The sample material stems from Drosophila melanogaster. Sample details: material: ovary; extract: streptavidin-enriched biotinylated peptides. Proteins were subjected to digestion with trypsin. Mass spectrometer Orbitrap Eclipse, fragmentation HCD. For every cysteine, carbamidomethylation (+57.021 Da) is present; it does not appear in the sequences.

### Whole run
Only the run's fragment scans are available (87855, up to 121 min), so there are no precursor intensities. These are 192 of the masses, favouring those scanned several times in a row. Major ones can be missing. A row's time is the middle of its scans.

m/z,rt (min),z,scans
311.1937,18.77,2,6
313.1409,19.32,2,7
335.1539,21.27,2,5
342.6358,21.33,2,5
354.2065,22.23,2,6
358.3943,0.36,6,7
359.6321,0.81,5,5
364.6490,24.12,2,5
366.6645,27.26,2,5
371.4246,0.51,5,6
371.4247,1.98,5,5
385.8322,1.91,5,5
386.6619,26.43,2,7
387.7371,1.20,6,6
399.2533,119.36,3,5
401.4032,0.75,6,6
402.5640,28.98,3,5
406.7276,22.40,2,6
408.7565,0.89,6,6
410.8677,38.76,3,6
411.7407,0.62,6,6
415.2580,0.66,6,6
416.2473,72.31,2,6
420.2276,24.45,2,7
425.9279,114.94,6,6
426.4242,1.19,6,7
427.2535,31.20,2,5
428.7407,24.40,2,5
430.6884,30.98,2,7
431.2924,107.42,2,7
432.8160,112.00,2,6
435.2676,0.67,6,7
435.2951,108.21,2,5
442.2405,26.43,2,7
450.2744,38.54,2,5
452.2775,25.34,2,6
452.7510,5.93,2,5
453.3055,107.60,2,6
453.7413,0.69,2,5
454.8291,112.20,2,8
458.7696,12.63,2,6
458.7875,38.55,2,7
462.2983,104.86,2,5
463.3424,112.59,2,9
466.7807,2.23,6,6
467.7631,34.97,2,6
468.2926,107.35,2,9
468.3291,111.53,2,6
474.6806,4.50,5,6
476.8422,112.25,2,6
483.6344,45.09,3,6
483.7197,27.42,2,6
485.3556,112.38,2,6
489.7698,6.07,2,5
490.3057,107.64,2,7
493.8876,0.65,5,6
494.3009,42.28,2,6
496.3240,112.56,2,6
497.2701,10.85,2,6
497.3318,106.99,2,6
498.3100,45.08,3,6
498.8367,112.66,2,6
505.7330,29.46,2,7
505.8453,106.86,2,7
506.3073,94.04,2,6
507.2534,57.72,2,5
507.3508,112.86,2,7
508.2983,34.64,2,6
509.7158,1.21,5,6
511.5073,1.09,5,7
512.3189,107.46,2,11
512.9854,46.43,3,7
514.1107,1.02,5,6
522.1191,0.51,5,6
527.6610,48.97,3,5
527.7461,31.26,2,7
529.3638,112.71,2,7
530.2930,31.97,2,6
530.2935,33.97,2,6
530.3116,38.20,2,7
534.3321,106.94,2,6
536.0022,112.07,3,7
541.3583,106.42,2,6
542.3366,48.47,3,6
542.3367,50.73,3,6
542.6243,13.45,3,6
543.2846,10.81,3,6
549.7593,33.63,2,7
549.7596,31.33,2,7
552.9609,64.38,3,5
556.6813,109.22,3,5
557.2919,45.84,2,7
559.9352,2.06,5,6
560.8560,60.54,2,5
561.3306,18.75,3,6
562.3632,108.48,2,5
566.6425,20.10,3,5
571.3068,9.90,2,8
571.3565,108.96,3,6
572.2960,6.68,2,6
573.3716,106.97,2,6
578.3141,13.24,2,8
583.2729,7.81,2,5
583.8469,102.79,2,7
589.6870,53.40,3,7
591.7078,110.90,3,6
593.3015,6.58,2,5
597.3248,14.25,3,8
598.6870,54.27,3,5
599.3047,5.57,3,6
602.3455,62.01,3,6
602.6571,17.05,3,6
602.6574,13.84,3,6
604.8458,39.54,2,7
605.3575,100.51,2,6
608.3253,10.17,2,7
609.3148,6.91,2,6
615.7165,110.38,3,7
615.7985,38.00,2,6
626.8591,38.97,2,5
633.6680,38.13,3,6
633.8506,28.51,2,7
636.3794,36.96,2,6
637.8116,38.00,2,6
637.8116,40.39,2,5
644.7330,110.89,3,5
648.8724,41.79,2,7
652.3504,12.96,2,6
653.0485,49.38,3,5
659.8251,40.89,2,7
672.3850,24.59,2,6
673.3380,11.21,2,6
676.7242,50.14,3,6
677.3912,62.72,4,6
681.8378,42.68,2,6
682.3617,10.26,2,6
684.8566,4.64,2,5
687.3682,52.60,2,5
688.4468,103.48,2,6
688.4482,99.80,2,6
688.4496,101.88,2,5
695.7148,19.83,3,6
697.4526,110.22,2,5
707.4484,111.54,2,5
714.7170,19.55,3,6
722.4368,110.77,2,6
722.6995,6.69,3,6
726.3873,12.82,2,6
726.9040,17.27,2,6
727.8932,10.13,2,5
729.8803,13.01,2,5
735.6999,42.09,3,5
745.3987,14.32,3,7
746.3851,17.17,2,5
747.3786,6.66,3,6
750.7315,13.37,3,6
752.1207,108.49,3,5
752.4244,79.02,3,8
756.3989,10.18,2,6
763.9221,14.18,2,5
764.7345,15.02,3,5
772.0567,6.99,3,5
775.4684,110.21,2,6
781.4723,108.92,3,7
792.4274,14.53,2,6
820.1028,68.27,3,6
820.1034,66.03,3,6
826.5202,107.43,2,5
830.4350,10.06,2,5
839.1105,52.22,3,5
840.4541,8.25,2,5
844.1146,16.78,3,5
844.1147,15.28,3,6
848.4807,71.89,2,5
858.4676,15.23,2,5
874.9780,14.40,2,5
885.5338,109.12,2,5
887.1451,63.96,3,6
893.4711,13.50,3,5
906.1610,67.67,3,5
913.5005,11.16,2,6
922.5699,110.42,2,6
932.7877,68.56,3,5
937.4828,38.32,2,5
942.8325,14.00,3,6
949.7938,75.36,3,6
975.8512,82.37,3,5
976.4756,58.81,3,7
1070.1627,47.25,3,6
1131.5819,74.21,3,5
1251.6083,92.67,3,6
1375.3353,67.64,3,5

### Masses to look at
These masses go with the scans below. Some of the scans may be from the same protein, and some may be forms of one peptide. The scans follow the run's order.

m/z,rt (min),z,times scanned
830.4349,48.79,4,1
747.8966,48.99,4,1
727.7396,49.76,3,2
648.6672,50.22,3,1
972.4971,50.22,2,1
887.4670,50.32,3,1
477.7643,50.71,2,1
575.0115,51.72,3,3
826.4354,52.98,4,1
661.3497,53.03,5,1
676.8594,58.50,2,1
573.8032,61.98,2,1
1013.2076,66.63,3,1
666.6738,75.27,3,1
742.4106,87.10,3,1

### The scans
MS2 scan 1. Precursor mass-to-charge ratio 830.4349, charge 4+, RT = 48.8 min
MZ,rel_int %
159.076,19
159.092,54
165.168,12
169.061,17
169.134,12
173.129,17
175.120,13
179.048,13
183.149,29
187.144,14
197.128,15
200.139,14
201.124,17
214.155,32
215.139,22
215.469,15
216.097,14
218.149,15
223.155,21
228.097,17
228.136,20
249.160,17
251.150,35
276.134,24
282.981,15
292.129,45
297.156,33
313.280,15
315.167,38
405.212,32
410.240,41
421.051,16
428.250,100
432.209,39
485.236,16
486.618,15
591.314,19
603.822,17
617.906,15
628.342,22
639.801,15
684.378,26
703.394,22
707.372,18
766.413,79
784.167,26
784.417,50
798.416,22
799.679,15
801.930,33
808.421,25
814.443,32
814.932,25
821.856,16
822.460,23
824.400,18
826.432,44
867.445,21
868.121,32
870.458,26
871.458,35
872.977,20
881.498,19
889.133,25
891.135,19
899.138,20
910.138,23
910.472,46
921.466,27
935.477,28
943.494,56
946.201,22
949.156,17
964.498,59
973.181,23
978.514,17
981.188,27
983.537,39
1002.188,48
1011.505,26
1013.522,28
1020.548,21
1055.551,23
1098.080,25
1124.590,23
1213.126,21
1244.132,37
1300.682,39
Peak labels: y2 at 218.149, y19^2 at 1098.080, y21^2 at 1244.132, y22^2 at 1300.682, y22^3 at 867.445, y23^3 at 910.138, y24^3 at 964.498, y25^3 at 1002.188, b3 at 315.167, b4 at 428.250, b5 at 591.314, y2-18 at 200.139, y2-17 at 201.124, b2-18 at 169.061, b3-18 at 297.156, b4-18 at 410.240, b7-18 at 814.443, a2 at 159.076, internal-IYQ at 405.212, y23^3+i at 910.472
Candidate sequences:
* DAKIYQIYEGTSQIQRLIISRNM[+15.9949]YEAAK (fairly high, 90%)
Source protein: Medium-chain specific acyl-CoA dehydrogenase, mitochondrial (Mcad, Q9VSA3)

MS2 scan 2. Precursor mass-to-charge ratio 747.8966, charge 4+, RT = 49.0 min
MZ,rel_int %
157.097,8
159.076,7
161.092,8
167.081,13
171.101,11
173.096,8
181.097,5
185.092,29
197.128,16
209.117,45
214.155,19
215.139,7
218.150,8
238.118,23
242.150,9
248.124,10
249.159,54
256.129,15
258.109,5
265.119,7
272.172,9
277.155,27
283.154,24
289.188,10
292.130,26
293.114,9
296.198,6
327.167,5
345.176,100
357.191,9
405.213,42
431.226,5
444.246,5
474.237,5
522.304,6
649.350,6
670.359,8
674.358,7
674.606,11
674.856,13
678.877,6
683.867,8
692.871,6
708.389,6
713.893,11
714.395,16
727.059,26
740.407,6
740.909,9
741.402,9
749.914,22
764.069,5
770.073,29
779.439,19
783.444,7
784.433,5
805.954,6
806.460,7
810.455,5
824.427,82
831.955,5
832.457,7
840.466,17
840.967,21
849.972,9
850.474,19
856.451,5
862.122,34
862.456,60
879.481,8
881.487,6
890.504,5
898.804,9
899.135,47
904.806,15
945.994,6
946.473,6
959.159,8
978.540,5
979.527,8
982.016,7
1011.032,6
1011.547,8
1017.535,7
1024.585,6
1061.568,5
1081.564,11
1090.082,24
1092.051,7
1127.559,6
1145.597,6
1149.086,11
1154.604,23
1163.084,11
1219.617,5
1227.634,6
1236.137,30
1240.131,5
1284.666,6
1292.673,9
Peak labels: y2 at 218.150, y3 at 289.188, y18^2 at 1061.568, y19^2 at 1090.082, y19^3 at 727.059, y20^2 at 1154.604, y20^3 at 770.073, y21^2 at 1236.137, y21^3 at 824.427, y22^2 at 1292.673, y22^3 at 862.122, y23^3 at 904.806, y24^3 at 959.159, b2 at 277.155, b3 at 405.213, y19-17^2 at 1081.564, y20-18^2 at 1145.597, y21-17^2 at 1227.634, a2 at 249.159, y22^3+i at 862.456
Candidate sequences:
* IYQIYEGTSQIQRLIISRNMYEAAK (fairly high, 90%)
Source protein: Medium-chain specific acyl-CoA dehydrogenase, mitochondrial (Mcad, Q9VSA3)

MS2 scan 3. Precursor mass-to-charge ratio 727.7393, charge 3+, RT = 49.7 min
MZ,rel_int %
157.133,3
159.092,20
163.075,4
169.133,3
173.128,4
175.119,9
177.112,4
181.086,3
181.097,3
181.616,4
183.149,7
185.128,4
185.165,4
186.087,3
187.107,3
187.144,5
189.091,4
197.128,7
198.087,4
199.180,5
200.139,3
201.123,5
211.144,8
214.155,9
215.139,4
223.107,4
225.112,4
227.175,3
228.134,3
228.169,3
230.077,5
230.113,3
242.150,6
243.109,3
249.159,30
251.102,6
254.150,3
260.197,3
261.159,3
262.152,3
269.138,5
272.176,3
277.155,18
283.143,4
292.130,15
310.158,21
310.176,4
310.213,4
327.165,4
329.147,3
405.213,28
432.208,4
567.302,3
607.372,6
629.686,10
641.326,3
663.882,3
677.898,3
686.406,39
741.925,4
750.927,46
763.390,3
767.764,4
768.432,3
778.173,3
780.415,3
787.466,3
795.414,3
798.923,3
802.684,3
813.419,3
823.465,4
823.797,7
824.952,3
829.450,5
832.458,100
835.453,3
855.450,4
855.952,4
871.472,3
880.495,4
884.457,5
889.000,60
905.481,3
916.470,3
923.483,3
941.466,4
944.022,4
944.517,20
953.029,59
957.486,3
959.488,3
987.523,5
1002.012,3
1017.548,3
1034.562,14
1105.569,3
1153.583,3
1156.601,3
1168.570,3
Compared with scan 2, this peptide measures about 807.36 Da lighter. Shared peaks include scan 2's b2 and b3. Moved by the same mass, divided by the ion's charge: scan 2's y19^2 to 686.406 (y12^2 here), y20^2 to 750.927 (y13^2 here), y21^2 to 832.458 (y14^2 here), y22^2 to 889.000 (y15^2 here).
Peak labels: y1 at 175.119, y2 at 262.152, y10^2 at 607.372, y12^2 at 686.406, y13^2 at 750.927, y14^2 at 832.458, y15^2 at 889.000, y16^2 at 953.029, y17^2 at 1034.562, b2 at 277.155, b3 at 405.213, y12-17^2 at 677.898, y13-18^2 at 741.925, y15-17^2 at 880.495, y16-18^2 at 944.022, y16-17^2 at 944.517, a2 at 249.159, internal-IS-28 at 173.128, internal-LI-28 at 199.180, internal-IS at 201.123, internal-QI-28 at 214.155, internal-LI at 227.175, internal-QI at 242.150, internal-YQ at 292.130
Candidate sequences:
* IYQIYEGTSQIQRLIISR (high, 99%)
Source protein: Medium-chain specific acyl-CoA dehydrogenase, mitochondrial (Mcad, Q9VSA3)

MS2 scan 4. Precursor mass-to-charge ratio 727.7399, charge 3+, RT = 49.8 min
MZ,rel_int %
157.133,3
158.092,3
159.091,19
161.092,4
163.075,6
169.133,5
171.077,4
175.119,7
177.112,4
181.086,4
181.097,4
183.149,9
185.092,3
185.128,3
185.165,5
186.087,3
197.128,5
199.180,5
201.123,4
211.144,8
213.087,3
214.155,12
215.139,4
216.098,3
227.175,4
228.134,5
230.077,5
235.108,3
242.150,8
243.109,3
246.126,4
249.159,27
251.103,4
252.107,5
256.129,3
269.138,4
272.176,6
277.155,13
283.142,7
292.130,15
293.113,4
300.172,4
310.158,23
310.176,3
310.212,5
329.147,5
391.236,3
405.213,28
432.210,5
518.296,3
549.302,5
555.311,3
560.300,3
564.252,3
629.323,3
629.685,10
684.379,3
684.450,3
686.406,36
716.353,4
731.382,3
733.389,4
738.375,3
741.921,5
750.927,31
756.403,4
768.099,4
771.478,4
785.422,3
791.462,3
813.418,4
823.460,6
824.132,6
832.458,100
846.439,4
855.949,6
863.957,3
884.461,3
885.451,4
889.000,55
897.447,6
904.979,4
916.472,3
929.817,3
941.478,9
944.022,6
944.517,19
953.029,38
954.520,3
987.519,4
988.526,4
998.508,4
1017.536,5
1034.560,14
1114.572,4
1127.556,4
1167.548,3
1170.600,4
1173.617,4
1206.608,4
The same precursor as scan 3 and at about the same time. Recurring here: scan 3's b3, y1, y12^2, y13^2, y14^2, y15^2, y16^2 and y17^2.
Peak labels: y1 at 175.119, y12^2 at 686.406, y13^2 at 750.927, y14^2 at 832.458, y15^2 at 889.000, y16^2 at 953.029, y17^2 at 1034.560, b2 at 277.155, b3 at 405.213, b4 at 518.296, y1-17 at 158.092, y13-18^2 at 741.921, y14-18^2 at 823.460, y16-18^2 at 944.022, y16-17^2 at 944.517, a2 at 249.159, internal-LI-28 at 199.180, internal-IS at 201.123, internal-QI-28 at 214.155, internal-SQ at 216.098, internal-LI at 227.175, internal-QI at 242.150, internal-YQ at 292.130, internal-YE at 293.113
Candidate sequences:
* IYQIYEGTSQIQRLIISR (fairly high, 90%)
Source protein: Medium-chain specific acyl-CoA dehydrogenase, mitochondrial (Mcad, Q9VSA3)

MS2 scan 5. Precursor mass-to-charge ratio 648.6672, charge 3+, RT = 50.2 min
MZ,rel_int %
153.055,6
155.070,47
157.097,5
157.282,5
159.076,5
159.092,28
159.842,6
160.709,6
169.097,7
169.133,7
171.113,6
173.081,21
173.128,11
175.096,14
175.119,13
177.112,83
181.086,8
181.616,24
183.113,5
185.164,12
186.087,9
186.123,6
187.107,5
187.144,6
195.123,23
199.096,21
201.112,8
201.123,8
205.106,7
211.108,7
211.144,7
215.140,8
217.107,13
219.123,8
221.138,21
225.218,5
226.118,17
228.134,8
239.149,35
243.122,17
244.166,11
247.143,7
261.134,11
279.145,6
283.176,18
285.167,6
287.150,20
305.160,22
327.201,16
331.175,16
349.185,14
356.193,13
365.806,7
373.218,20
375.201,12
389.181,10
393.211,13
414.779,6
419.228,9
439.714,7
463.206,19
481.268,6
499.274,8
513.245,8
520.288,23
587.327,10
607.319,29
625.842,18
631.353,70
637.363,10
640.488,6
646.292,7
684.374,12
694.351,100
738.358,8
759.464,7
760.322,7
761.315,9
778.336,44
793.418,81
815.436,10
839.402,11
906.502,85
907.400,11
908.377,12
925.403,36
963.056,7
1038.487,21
Peak labels: y1 at 175.119, y3 at 373.218, y4 at 520.288, y5 at 607.319, y6 at 694.351, y7 at 793.418, y8 at 906.502, y12^2 at 684.374, b2 at 226.118, b3 at 389.181, b7 at 778.336, b8 at 925.403, b9 at 1038.487, y3-17 at 356.193, b7-18 at 760.322, b7-17 at 761.315, b8-18 at 907.400, b8-17 at 908.377, internal-NFI at 375.201
Candidate sequences:
* PQYSTSNFILVSSFPTR (high, 99%)
Source protein: GH01724p (p47, Q7K3Z3)

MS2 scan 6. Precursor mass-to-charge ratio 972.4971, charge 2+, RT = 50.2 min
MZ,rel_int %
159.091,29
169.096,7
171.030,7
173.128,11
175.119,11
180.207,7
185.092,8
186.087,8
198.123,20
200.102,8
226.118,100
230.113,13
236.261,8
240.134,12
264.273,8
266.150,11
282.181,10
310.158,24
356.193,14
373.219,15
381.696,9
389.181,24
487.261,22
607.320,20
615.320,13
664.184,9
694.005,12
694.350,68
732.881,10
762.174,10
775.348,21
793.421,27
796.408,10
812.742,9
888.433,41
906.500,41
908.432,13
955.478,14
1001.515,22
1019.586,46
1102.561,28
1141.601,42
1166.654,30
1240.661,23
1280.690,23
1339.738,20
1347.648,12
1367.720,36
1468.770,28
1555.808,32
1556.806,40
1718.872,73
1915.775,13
The same neutral mass as scan 5, at another charge and at about the same time. Recurring here: that scan's b2, b3, y1, y3, y5, y6, y7 and y8.
Peak labels: y1 at 175.119, y3 at 373.219, y5 at 607.320, y6 at 694.350, y7 at 793.421, y8 at 906.500, y9 at 1019.586, y10 at 1166.654, y11 at 1280.690, y12 at 1367.720, y13 at 1468.770, y14 at 1555.808, y15 at 1718.872, b2 at 226.118, b3 at 389.181, y3-17 at 356.193, a2 at 198.123, y14+i at 1556.806
Candidate sequences:
* PQYSTSNFILVSSFPTR (high, 99%)
Source protein: GH01724p (p47, Q7K3Z3)

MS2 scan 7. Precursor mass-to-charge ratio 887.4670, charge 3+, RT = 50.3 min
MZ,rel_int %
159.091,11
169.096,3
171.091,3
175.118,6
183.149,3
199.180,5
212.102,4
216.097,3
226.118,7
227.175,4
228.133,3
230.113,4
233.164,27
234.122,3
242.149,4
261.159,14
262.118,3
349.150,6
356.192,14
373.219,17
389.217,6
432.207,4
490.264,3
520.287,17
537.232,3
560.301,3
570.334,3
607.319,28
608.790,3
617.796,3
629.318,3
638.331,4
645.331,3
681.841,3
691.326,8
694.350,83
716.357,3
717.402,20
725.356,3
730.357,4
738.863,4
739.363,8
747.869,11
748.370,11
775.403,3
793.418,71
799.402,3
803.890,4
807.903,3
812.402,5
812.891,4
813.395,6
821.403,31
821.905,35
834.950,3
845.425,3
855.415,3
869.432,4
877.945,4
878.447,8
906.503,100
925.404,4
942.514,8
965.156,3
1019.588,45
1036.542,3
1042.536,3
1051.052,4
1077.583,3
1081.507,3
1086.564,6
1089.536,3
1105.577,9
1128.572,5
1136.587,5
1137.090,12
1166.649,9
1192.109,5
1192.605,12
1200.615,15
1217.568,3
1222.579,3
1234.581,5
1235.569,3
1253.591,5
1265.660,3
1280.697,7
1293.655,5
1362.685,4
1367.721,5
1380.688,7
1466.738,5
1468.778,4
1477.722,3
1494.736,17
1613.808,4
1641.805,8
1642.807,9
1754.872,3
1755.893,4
Against scan 5, the neutral mass is about 716.40 Da heavier. Shared peaks include that scan's y1, y3, y4, y5, y6, y7 and y8. Moved by the same mass: that scan's b2 to 942.514 (b8 here), b3 to 1105.577 (b9 here), b7 to 1494.736 (b13 here), b8 to 1641.805 (b14 here), b9 to 1754.872 (b15 here).
Peak labels: y1 at 175.118, y3 at 373.219, y4 at 520.287, y5 at 607.319, y6 at 694.350, y7 at 793.418, y8 at 906.503, y9 at 1019.588, y10 at 1166.649, y11 at 1280.697, y12 at 1367.721, y13 at 1468.778, y20^2 at 1136.587, y21^2 at 1200.615, b2 at 261.159, b3 at 389.217, b4 at 490.264, b6 at 717.402, b8 at 942.514, b9 at 1105.577, b10 at 1192.605, b11 at 1293.655, b12 at 1380.688, b13 at 1494.736, b13^2 at 747.869, b14 at 1641.805, b14^2 at 821.403, b15 at 1754.872, b15^2 at 877.945, y3-17 at 356.192, y7-18 at 775.403, y21-17^2 at 1192.109, b11-18^2 at 638.331, b12-18 at 1362.685, b12-18^2 at 681.841, b13-18^2 at 738.863, b13-17^2 at 739.363, b14-18^2 at 812.402, b14-17^2 at 812.891, b15-17^2 at 869.432, a2 at 233.164, a9 at 1077.583, a11 at 1265.660, a13 at 1466.738, a14 at 1613.808, internal-IL-28 at 199.180, internal-QT-18 at 212.102, internal-PQ at 226.118, internal-IL at 227.175, internal-QT at 230.113, internal-NF-28 at 234.122, internal-IQ at 242.149, internal-NF at 262.118, internal-SNF at 349.150, b13^2+i at 748.370, b14-17^2+i at 813.395, b14^2+i at 821.905, y20^2+i at 1137.090, b14+i at 1642.807
Candidate sequences:
* FIQTARPQYSTSNFILVSSFPTR (high, 99%)
Source protein: GH01724p (p47, Q7K3Z3)

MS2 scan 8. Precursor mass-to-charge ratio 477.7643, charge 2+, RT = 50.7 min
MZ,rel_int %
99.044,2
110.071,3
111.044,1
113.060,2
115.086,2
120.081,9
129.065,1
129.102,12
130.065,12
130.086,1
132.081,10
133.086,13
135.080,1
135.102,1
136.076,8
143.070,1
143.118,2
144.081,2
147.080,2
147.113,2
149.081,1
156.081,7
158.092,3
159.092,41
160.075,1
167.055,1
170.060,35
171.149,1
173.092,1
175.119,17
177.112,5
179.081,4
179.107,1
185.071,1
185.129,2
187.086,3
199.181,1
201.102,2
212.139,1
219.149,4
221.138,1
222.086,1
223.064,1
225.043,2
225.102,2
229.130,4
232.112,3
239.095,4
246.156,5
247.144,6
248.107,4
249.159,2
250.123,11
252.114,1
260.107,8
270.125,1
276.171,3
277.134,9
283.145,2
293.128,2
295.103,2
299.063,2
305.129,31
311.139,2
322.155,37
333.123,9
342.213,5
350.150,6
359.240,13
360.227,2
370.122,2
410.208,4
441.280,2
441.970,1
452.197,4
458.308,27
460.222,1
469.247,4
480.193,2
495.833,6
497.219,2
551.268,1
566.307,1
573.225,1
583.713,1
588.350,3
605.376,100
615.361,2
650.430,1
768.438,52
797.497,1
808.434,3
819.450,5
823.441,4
Peak labels: y1 at 175.119, y2 at 246.156, y3 at 359.240, y4 at 458.308, y5 at 605.376, y6 at 768.438, b2 at 350.150, b3 at 497.219, y1-17 at 158.092, y2-17 at 229.130, y3-17 at 342.213, y4-17 at 441.280, y5-17 at 588.350, a2 at 322.155, parent-17^2 at 469.247, internal-LA at 185.129, internal-FV-28 at 219.149, internal-FV at 247.144, internal-YF-28 at 283.145, internal-YF at 311.139, internal-FVL at 360.227, internal-YFV at 410.208, immonium F at 120.081, immonium Y at 136.076, immonium W at 159.092
Candidate sequences:
* WYFVLAR (high, 99%)
Source protein: Medium-chain specific acyl-CoA dehydrogenase, mitochondrial (Mcad, Q9VSA3)

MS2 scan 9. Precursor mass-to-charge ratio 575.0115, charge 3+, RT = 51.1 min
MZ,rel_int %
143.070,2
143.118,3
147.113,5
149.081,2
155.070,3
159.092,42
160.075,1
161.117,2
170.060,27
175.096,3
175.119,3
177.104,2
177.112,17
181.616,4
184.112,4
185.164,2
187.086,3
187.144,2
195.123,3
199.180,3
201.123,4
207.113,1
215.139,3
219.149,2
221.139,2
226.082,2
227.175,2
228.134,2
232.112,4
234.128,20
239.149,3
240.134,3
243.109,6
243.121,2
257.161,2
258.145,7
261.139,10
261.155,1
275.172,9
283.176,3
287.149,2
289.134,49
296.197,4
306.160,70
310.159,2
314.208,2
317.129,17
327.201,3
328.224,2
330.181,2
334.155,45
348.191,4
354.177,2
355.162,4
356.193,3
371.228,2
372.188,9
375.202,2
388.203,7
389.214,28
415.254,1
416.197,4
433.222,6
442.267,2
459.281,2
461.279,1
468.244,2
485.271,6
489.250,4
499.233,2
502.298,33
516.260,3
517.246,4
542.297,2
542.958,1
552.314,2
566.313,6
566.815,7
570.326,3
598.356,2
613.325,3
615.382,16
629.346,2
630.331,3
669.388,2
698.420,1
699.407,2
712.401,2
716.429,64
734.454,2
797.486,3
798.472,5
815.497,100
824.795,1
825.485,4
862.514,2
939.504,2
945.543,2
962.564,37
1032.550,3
Peak labels: y1 at 147.113, y2 at 261.155, y5 at 502.298, y6 at 615.382, b2 at 215.139, b3 at 328.224, y5-17 at 485.271, y6-17 at 598.356, y7-17 at 712.401, a2 at 187.144, immonium K(ac) at 143.118
Candidate sequences:
* LTIGSK[+42.0106]RPVNLAVANK (very low, 35%)
Source protein: Spastin (spas, Q8I0P1), if the peptide is right
Likely interfering peptide: WFVTILNQK, 2+, precursor 574.83. Ions: y2 at 275.172, b2 at 334.155, y3 at 389.214, b3 at 433.222, y6 at 716.429, y7 at 815.497, y8 at 962.564

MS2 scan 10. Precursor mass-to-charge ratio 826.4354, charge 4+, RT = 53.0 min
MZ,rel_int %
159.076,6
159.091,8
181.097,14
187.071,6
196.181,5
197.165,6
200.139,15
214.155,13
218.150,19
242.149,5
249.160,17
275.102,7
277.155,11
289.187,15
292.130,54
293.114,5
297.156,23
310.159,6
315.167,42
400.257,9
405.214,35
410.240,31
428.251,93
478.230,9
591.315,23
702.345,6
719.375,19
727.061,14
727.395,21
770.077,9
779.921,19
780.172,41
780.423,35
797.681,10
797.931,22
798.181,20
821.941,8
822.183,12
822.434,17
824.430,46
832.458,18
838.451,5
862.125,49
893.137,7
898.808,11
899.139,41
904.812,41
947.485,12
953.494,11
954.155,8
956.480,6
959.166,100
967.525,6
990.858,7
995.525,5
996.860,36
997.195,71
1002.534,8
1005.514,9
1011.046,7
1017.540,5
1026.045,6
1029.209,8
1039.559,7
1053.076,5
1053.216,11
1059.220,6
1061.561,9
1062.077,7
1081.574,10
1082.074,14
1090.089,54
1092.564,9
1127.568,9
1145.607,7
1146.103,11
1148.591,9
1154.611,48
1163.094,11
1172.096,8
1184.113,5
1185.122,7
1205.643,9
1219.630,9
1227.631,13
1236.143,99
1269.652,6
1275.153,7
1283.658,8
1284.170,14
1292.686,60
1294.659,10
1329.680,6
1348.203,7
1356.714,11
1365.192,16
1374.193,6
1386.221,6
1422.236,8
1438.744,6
Relative to scan 1, this peptide measures about 16.00 Da lighter. The peaks in common include scan 1's b3, b4, b5 and y2. Moved by the same mass, divided by the ion's charge: that scan's y19^2 to 1090.089, y21^2 to 1236.143, y22^2 to 1292.686, y22^3 to 862.125, y23^3 to 904.812.
Peak labels: y2 at 218.150, y3 at 289.187, y17^2 at 1011.046, y19^2 at 1090.089, y19^3 at 727.061, y20^2 at 1154.611, y20^3 at 770.077, y21^2 at 1236.143, y21^3 at 824.430, y22^2 at 1292.686, y22^3 at 862.125, y23^2 at 1356.714, y23^3 at 904.812, y24^3 at 959.166, y25^3 at 996.860, y26^3 at 1039.559, y26^4 at 779.921, y27^4 at 797.681, b2 at 187.071, b3 at 315.167, b4 at 428.251, b5 at 591.315, b6 at 719.375, b7 at 832.458, b8 at 995.525, b25^3 at 1005.514, b26^3 at 1029.209, y2-18 at 200.139, y14-17^2 at 838.451, y17-17^2 at 1002.534, y19-17^2 at 1081.574, y20-18^2 at 1145.607, y20-17^2 at 1146.103, y21-17^2 at 1227.631, y22-17^2 at 1284.170, y23-17^2 at 1348.203, b3-18 at 297.156, b4-18 at 410.240, b6-17 at 702.345, a2 at 159.076, a4 at 400.257, a8 at 967.525, parent-18^4 at 821.941, parent-17^4 at 822.183, internal-QI-28 at 214.155, internal-QI at 242.149, internal-IY-28 at 249.160, internal-YE-18 at 275.102, internal-IY at 277.155, internal-YQ at 292.130, internal-YE at 293.114, internal-IYQ at 405.214, y19^3+i at 727.395, y26^4+i at 780.172, y26^4+2i at 780.423, y27^4+i at 797.931, y27^4+2i at 798.181, parent-17^4+i at 822.434, y25^3+i at 997.195, y19-17^2+i at 1082.074
Candidate sequences:
* DAKIYQIYEGTSQIQRLIISRNMYEAAK (fairly high, 90%)
Source protein: Medium-chain specific acyl-CoA dehydrogenase, mitochondrial (Mcad, Q9VSA3)

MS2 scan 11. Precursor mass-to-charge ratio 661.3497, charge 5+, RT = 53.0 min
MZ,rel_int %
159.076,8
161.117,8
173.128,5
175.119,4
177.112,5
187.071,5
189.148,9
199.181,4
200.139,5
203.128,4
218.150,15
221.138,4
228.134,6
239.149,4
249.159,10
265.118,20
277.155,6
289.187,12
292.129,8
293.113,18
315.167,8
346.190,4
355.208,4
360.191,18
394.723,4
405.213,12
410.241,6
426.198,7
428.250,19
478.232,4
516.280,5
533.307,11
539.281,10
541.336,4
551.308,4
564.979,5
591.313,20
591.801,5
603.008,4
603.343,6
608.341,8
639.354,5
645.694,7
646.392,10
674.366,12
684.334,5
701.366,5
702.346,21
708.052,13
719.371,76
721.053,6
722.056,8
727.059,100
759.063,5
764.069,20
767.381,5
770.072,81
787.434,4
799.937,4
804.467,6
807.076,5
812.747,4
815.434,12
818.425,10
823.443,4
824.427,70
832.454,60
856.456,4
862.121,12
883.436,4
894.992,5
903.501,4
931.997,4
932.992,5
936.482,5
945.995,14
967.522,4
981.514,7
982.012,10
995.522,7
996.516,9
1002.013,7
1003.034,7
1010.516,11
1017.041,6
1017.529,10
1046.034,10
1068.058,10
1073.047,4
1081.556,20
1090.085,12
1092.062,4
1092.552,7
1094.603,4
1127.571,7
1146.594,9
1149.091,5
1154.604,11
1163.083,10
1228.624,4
Same neutral mass as scan 10, in a different charge state and at about the same time. Recurring here: that scan's y2, y3, y19^2, y19^3, y20^2, y20^3, y21^3 and y22^3.
Peak labels: y2 at 218.150, y3 at 289.187, y10^2 at 591.801, y14^3 at 564.979, y15^2 at 903.501, y17^3 at 674.366, y18^3 at 708.052, y19^2 at 1090.085, y19^3 at 727.059, y20^2 at 1154.604, y20^3 at 770.072, y21^3 at 824.427, y22^3 at 862.121, b2 at 187.071, b3 at 315.167, b4 at 428.250, b5 at 591.313, b6 at 719.371, b6^2 at 360.191, b7 at 832.454, b8 at 995.522, y2-18 at 200.139, y15-17^2 at 894.992, b4-18 at 410.241, b6-18 at 701.366, b6-17 at 702.346, b7-17 at 815.434, a2 at 159.076, a8 at 967.522, internal-IY-28 at 249.159, internal-YE-28 at 265.118, internal-IY at 277.155, internal-YQ at 292.129, internal-YE at 293.113, internal-IYQ at 405.213, internal-KIYQ at 533.307
Candidate sequences:
* DAKIYQIYEGTSQIQRLIISRNMYEAAK (high, 99%)
Source protein: Medium-chain specific acyl-CoA dehydrogenase, mitochondrial (Mcad, Q9VSA3)

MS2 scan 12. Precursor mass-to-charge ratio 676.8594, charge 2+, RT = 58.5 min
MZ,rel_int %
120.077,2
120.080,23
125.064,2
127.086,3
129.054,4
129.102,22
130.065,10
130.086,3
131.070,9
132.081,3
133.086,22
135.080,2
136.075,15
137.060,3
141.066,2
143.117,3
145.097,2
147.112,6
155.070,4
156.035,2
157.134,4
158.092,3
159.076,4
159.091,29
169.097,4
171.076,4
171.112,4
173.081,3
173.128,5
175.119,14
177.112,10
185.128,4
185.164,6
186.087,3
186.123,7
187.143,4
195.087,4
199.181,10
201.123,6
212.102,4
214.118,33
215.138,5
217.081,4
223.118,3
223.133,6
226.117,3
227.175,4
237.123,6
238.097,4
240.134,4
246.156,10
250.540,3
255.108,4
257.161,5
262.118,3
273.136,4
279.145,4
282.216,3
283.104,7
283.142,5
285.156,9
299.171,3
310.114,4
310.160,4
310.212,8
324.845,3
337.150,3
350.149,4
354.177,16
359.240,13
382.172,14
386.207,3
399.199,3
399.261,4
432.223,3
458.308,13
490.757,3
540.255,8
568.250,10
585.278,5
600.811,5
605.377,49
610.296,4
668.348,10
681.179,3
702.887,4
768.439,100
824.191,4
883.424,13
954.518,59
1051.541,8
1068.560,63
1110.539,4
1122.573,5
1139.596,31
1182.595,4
Compared with scan 8, this peptide measures about 398.19 Da heavier. The peaks in common include that scan's y1, y2, y3, y4, y5 and y6.
Peak labels: y1 at 175.119, y2 at 246.156, y3 at 359.240, y4 at 458.308, y5 at 605.377, y6 at 768.439, y7 at 954.518, y8 at 1068.560, y9 at 1139.596, b3 at 214.118, b4 at 285.156, b5 at 399.199, b6 at 585.278, y1-17 at 158.092, y8-17 at 1051.541, y9-17 at 1122.573, b5-17 at 382.172, b6-17 at 568.250, a3 at 186.123, a4 at 257.161, parent-17^2 at 668.348, internal-VA-28 at 143.117, internal-LA-28 at 157.134, internal-VA at 171.112, internal-LA at 185.128, internal-AN at 186.087, internal-WY at 350.149, immonium F at 120.080, immonium Y at 136.075, immonium W at 159.091
Candidate sequences:
* GGVANWYFVLAR (high, 99%)
Source protein: Medium-chain specific acyl-CoA dehydrogenase, mitochondrial (Mcad, Q9VSA3)

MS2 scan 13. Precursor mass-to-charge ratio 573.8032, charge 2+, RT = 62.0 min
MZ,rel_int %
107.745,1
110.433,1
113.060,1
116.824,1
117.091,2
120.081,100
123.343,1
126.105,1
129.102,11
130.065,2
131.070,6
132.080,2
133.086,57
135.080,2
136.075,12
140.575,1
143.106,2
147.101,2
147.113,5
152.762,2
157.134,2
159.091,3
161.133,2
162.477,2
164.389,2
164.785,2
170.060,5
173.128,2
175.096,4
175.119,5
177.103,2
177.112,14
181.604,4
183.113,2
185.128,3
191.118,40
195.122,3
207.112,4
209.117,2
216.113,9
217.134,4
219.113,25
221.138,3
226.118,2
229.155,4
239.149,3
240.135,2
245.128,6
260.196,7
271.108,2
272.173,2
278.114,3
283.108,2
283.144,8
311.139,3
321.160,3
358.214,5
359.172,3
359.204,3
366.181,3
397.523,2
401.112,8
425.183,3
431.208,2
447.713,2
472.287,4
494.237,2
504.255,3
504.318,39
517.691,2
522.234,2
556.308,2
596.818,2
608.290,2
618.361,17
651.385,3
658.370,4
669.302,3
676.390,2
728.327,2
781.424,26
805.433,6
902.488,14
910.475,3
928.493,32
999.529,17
Peak labels: y1 at 147.113, y2 at 260.196, y4 at 504.318, y5 at 618.361, y6 at 781.424, y7 at 928.493, y8 at 999.529, b2 at 219.113, b3 at 366.181, y1-18 at 129.102, a2 at 191.118, internal-PF-28 at 217.134, internal-PF at 245.128, internal-YN at 278.114, internal-FY-28 at 283.144, internal-FY at 311.139, internal-PFL at 358.214, internal-NPF at 359.172, internal-FYN at 425.183, internal-FYNP at 522.234, immonium F at 120.081, immonium Y at 136.075
Candidate sequences:
* FAFYNPFLK (high, 99%)
Source protein: Rho GTPase-activating protein 190 (RhoGAPp190, Q9VX32)

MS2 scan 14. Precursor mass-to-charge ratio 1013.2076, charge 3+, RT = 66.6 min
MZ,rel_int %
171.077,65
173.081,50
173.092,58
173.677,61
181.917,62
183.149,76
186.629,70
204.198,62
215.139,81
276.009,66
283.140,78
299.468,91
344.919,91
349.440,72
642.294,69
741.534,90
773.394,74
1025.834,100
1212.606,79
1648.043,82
Peak labels: none
Candidate sequences: unknown

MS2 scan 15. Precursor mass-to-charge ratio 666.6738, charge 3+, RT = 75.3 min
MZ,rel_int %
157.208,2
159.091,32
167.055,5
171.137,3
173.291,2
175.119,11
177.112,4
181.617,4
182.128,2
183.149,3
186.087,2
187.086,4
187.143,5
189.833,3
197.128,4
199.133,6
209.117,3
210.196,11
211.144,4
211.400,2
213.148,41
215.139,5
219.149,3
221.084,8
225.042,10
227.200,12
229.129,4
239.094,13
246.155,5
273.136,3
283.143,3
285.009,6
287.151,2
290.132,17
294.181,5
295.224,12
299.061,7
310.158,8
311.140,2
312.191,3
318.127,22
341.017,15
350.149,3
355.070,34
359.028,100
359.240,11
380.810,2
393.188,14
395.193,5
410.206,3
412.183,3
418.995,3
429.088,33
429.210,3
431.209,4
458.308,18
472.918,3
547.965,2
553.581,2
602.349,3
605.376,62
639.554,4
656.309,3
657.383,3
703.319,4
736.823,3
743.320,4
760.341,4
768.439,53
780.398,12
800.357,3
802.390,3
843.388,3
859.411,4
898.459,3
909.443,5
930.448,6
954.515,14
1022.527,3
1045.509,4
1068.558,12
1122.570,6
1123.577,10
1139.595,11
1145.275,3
Against scan 12, the neutral mass is about 645.30 Da heavier. Recurring here: that scan's y2, y3, y4, y5, y6, y7, y8 and y9. Moved by the same mass: scan 12's b3 to 859.411 (b8 here), b4 to 930.448 (b9 here).
Peak labels: y1 at 175.119, y2 at 246.155, y3 at 359.240, y4 at 458.308, y5 at 605.376, y6 at 768.439, y7 at 954.515, y8 at 1068.558, y9 at 1139.595, b2 at 318.127, b3 at 431.209, b6 at 703.319, b7 at 760.341, b8 at 859.411, b9 at 930.448, y2-17 at 229.129, y9-17 at 1122.570, b7-17 at 743.320, a2 at 290.132, internal-YFV at 410.206, immonium W at 159.091
Candidate sequences:
* MWITNGGVANWYFVLAR (high, 99%)
Source protein: Medium-chain specific acyl-CoA dehydrogenase, mitochondrial (Mcad, Q9VSA3)

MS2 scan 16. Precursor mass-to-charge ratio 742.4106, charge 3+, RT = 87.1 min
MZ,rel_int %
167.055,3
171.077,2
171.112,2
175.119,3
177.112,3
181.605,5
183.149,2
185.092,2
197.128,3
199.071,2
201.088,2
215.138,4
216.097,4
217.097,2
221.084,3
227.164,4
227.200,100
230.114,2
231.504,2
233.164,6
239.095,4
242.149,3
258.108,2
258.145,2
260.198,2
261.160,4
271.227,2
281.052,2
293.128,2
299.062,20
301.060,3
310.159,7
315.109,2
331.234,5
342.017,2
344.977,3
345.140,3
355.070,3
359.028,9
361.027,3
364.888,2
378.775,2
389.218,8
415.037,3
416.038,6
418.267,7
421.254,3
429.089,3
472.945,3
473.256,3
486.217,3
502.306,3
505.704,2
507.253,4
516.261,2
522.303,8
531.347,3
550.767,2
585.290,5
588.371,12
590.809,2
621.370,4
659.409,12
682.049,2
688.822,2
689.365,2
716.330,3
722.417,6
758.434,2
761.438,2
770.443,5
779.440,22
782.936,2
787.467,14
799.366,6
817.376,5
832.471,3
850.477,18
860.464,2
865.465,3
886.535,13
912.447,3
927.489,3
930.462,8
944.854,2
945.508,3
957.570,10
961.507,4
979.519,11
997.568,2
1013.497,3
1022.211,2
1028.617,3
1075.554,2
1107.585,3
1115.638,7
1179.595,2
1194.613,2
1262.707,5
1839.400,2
Peak labels: y2 at 260.198, y3 at 331.234, y4 at 418.267, y5 at 531.347, y6 at 588.371, y7 at 659.409, y8 at 787.467, y9 at 886.535, y10 at 957.570, y11 at 1028.617, y12 at 1115.638, y13 at 1262.707, b2 at 261.160, b3 at 389.218, b4 at 502.306, y8-17 at 770.443, b9-18 at 945.508, b11-18 at 1179.595, a2 at 233.164, internal-SAA at 230.114, internal-AAV at 242.149, internal-GLS at 258.145
Candidate sequences:
* LFQLSSTSVFSAAVQAGLSALK (high, 99%)
Source protein: E3 ubiquitin-protein transferase MAEA (Kaz, Q8MSB1)

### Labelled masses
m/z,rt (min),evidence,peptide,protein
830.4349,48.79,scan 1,DAKIYQIYEGTSQIQRLIISRNM[+15.9949]YEAAK,Mcad
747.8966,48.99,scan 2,IYQIYEGTSQIQRLIISRNMYEAAK,Mcad
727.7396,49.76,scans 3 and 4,IYQIYEGTSQIQRLIISR,Mcad
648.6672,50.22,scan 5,PQYSTSNFILVSSFPTR,p47
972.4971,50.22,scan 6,PQYSTSNFILVSSFPTR,p47
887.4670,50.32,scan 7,FIQTARPQYSTSNFILVSSFPTR,p47
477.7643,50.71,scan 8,WYFVLAR,Mcad
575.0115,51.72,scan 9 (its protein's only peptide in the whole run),LTIGSK[+42.0106]RPVNLAVANK (only a guess),"spas, if the peptide is right (rests on one peptide)"
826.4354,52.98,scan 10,DAKIYQIYEGTSQIQRLIISRNMYEAAK,Mcad
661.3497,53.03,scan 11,DAKIYQIYEGTSQIQRLIISRNMYEAAK,Mcad
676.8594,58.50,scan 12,GGVANWYFVLAR,Mcad
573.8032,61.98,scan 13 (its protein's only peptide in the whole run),FAFYNPFLK,RhoGAPp190 (rests on one peptide)
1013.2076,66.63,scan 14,unknown,-
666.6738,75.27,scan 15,MWITNGGVANWYFVLAR,Mcad
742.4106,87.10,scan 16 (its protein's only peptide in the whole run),LFQLSSTSVFSAAVQAGLSALK,Kaz (rests on one peptide)

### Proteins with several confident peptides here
- Scans 1, 2, 3, 4, 8, 10, 11, 12 and 15: 6 peptides of Medium-chain specific acyl-CoA dehydrogenase, mitochondrial (Mcad, Q9VSA3). These scans cover residues 186-202 and 389-416 of its 419 residues.
- Scans 5, 6 and 7: 2 peptides of GH01724p (p47, Q7K3Z3). These scans cover residues 361-383 of its 407 residues.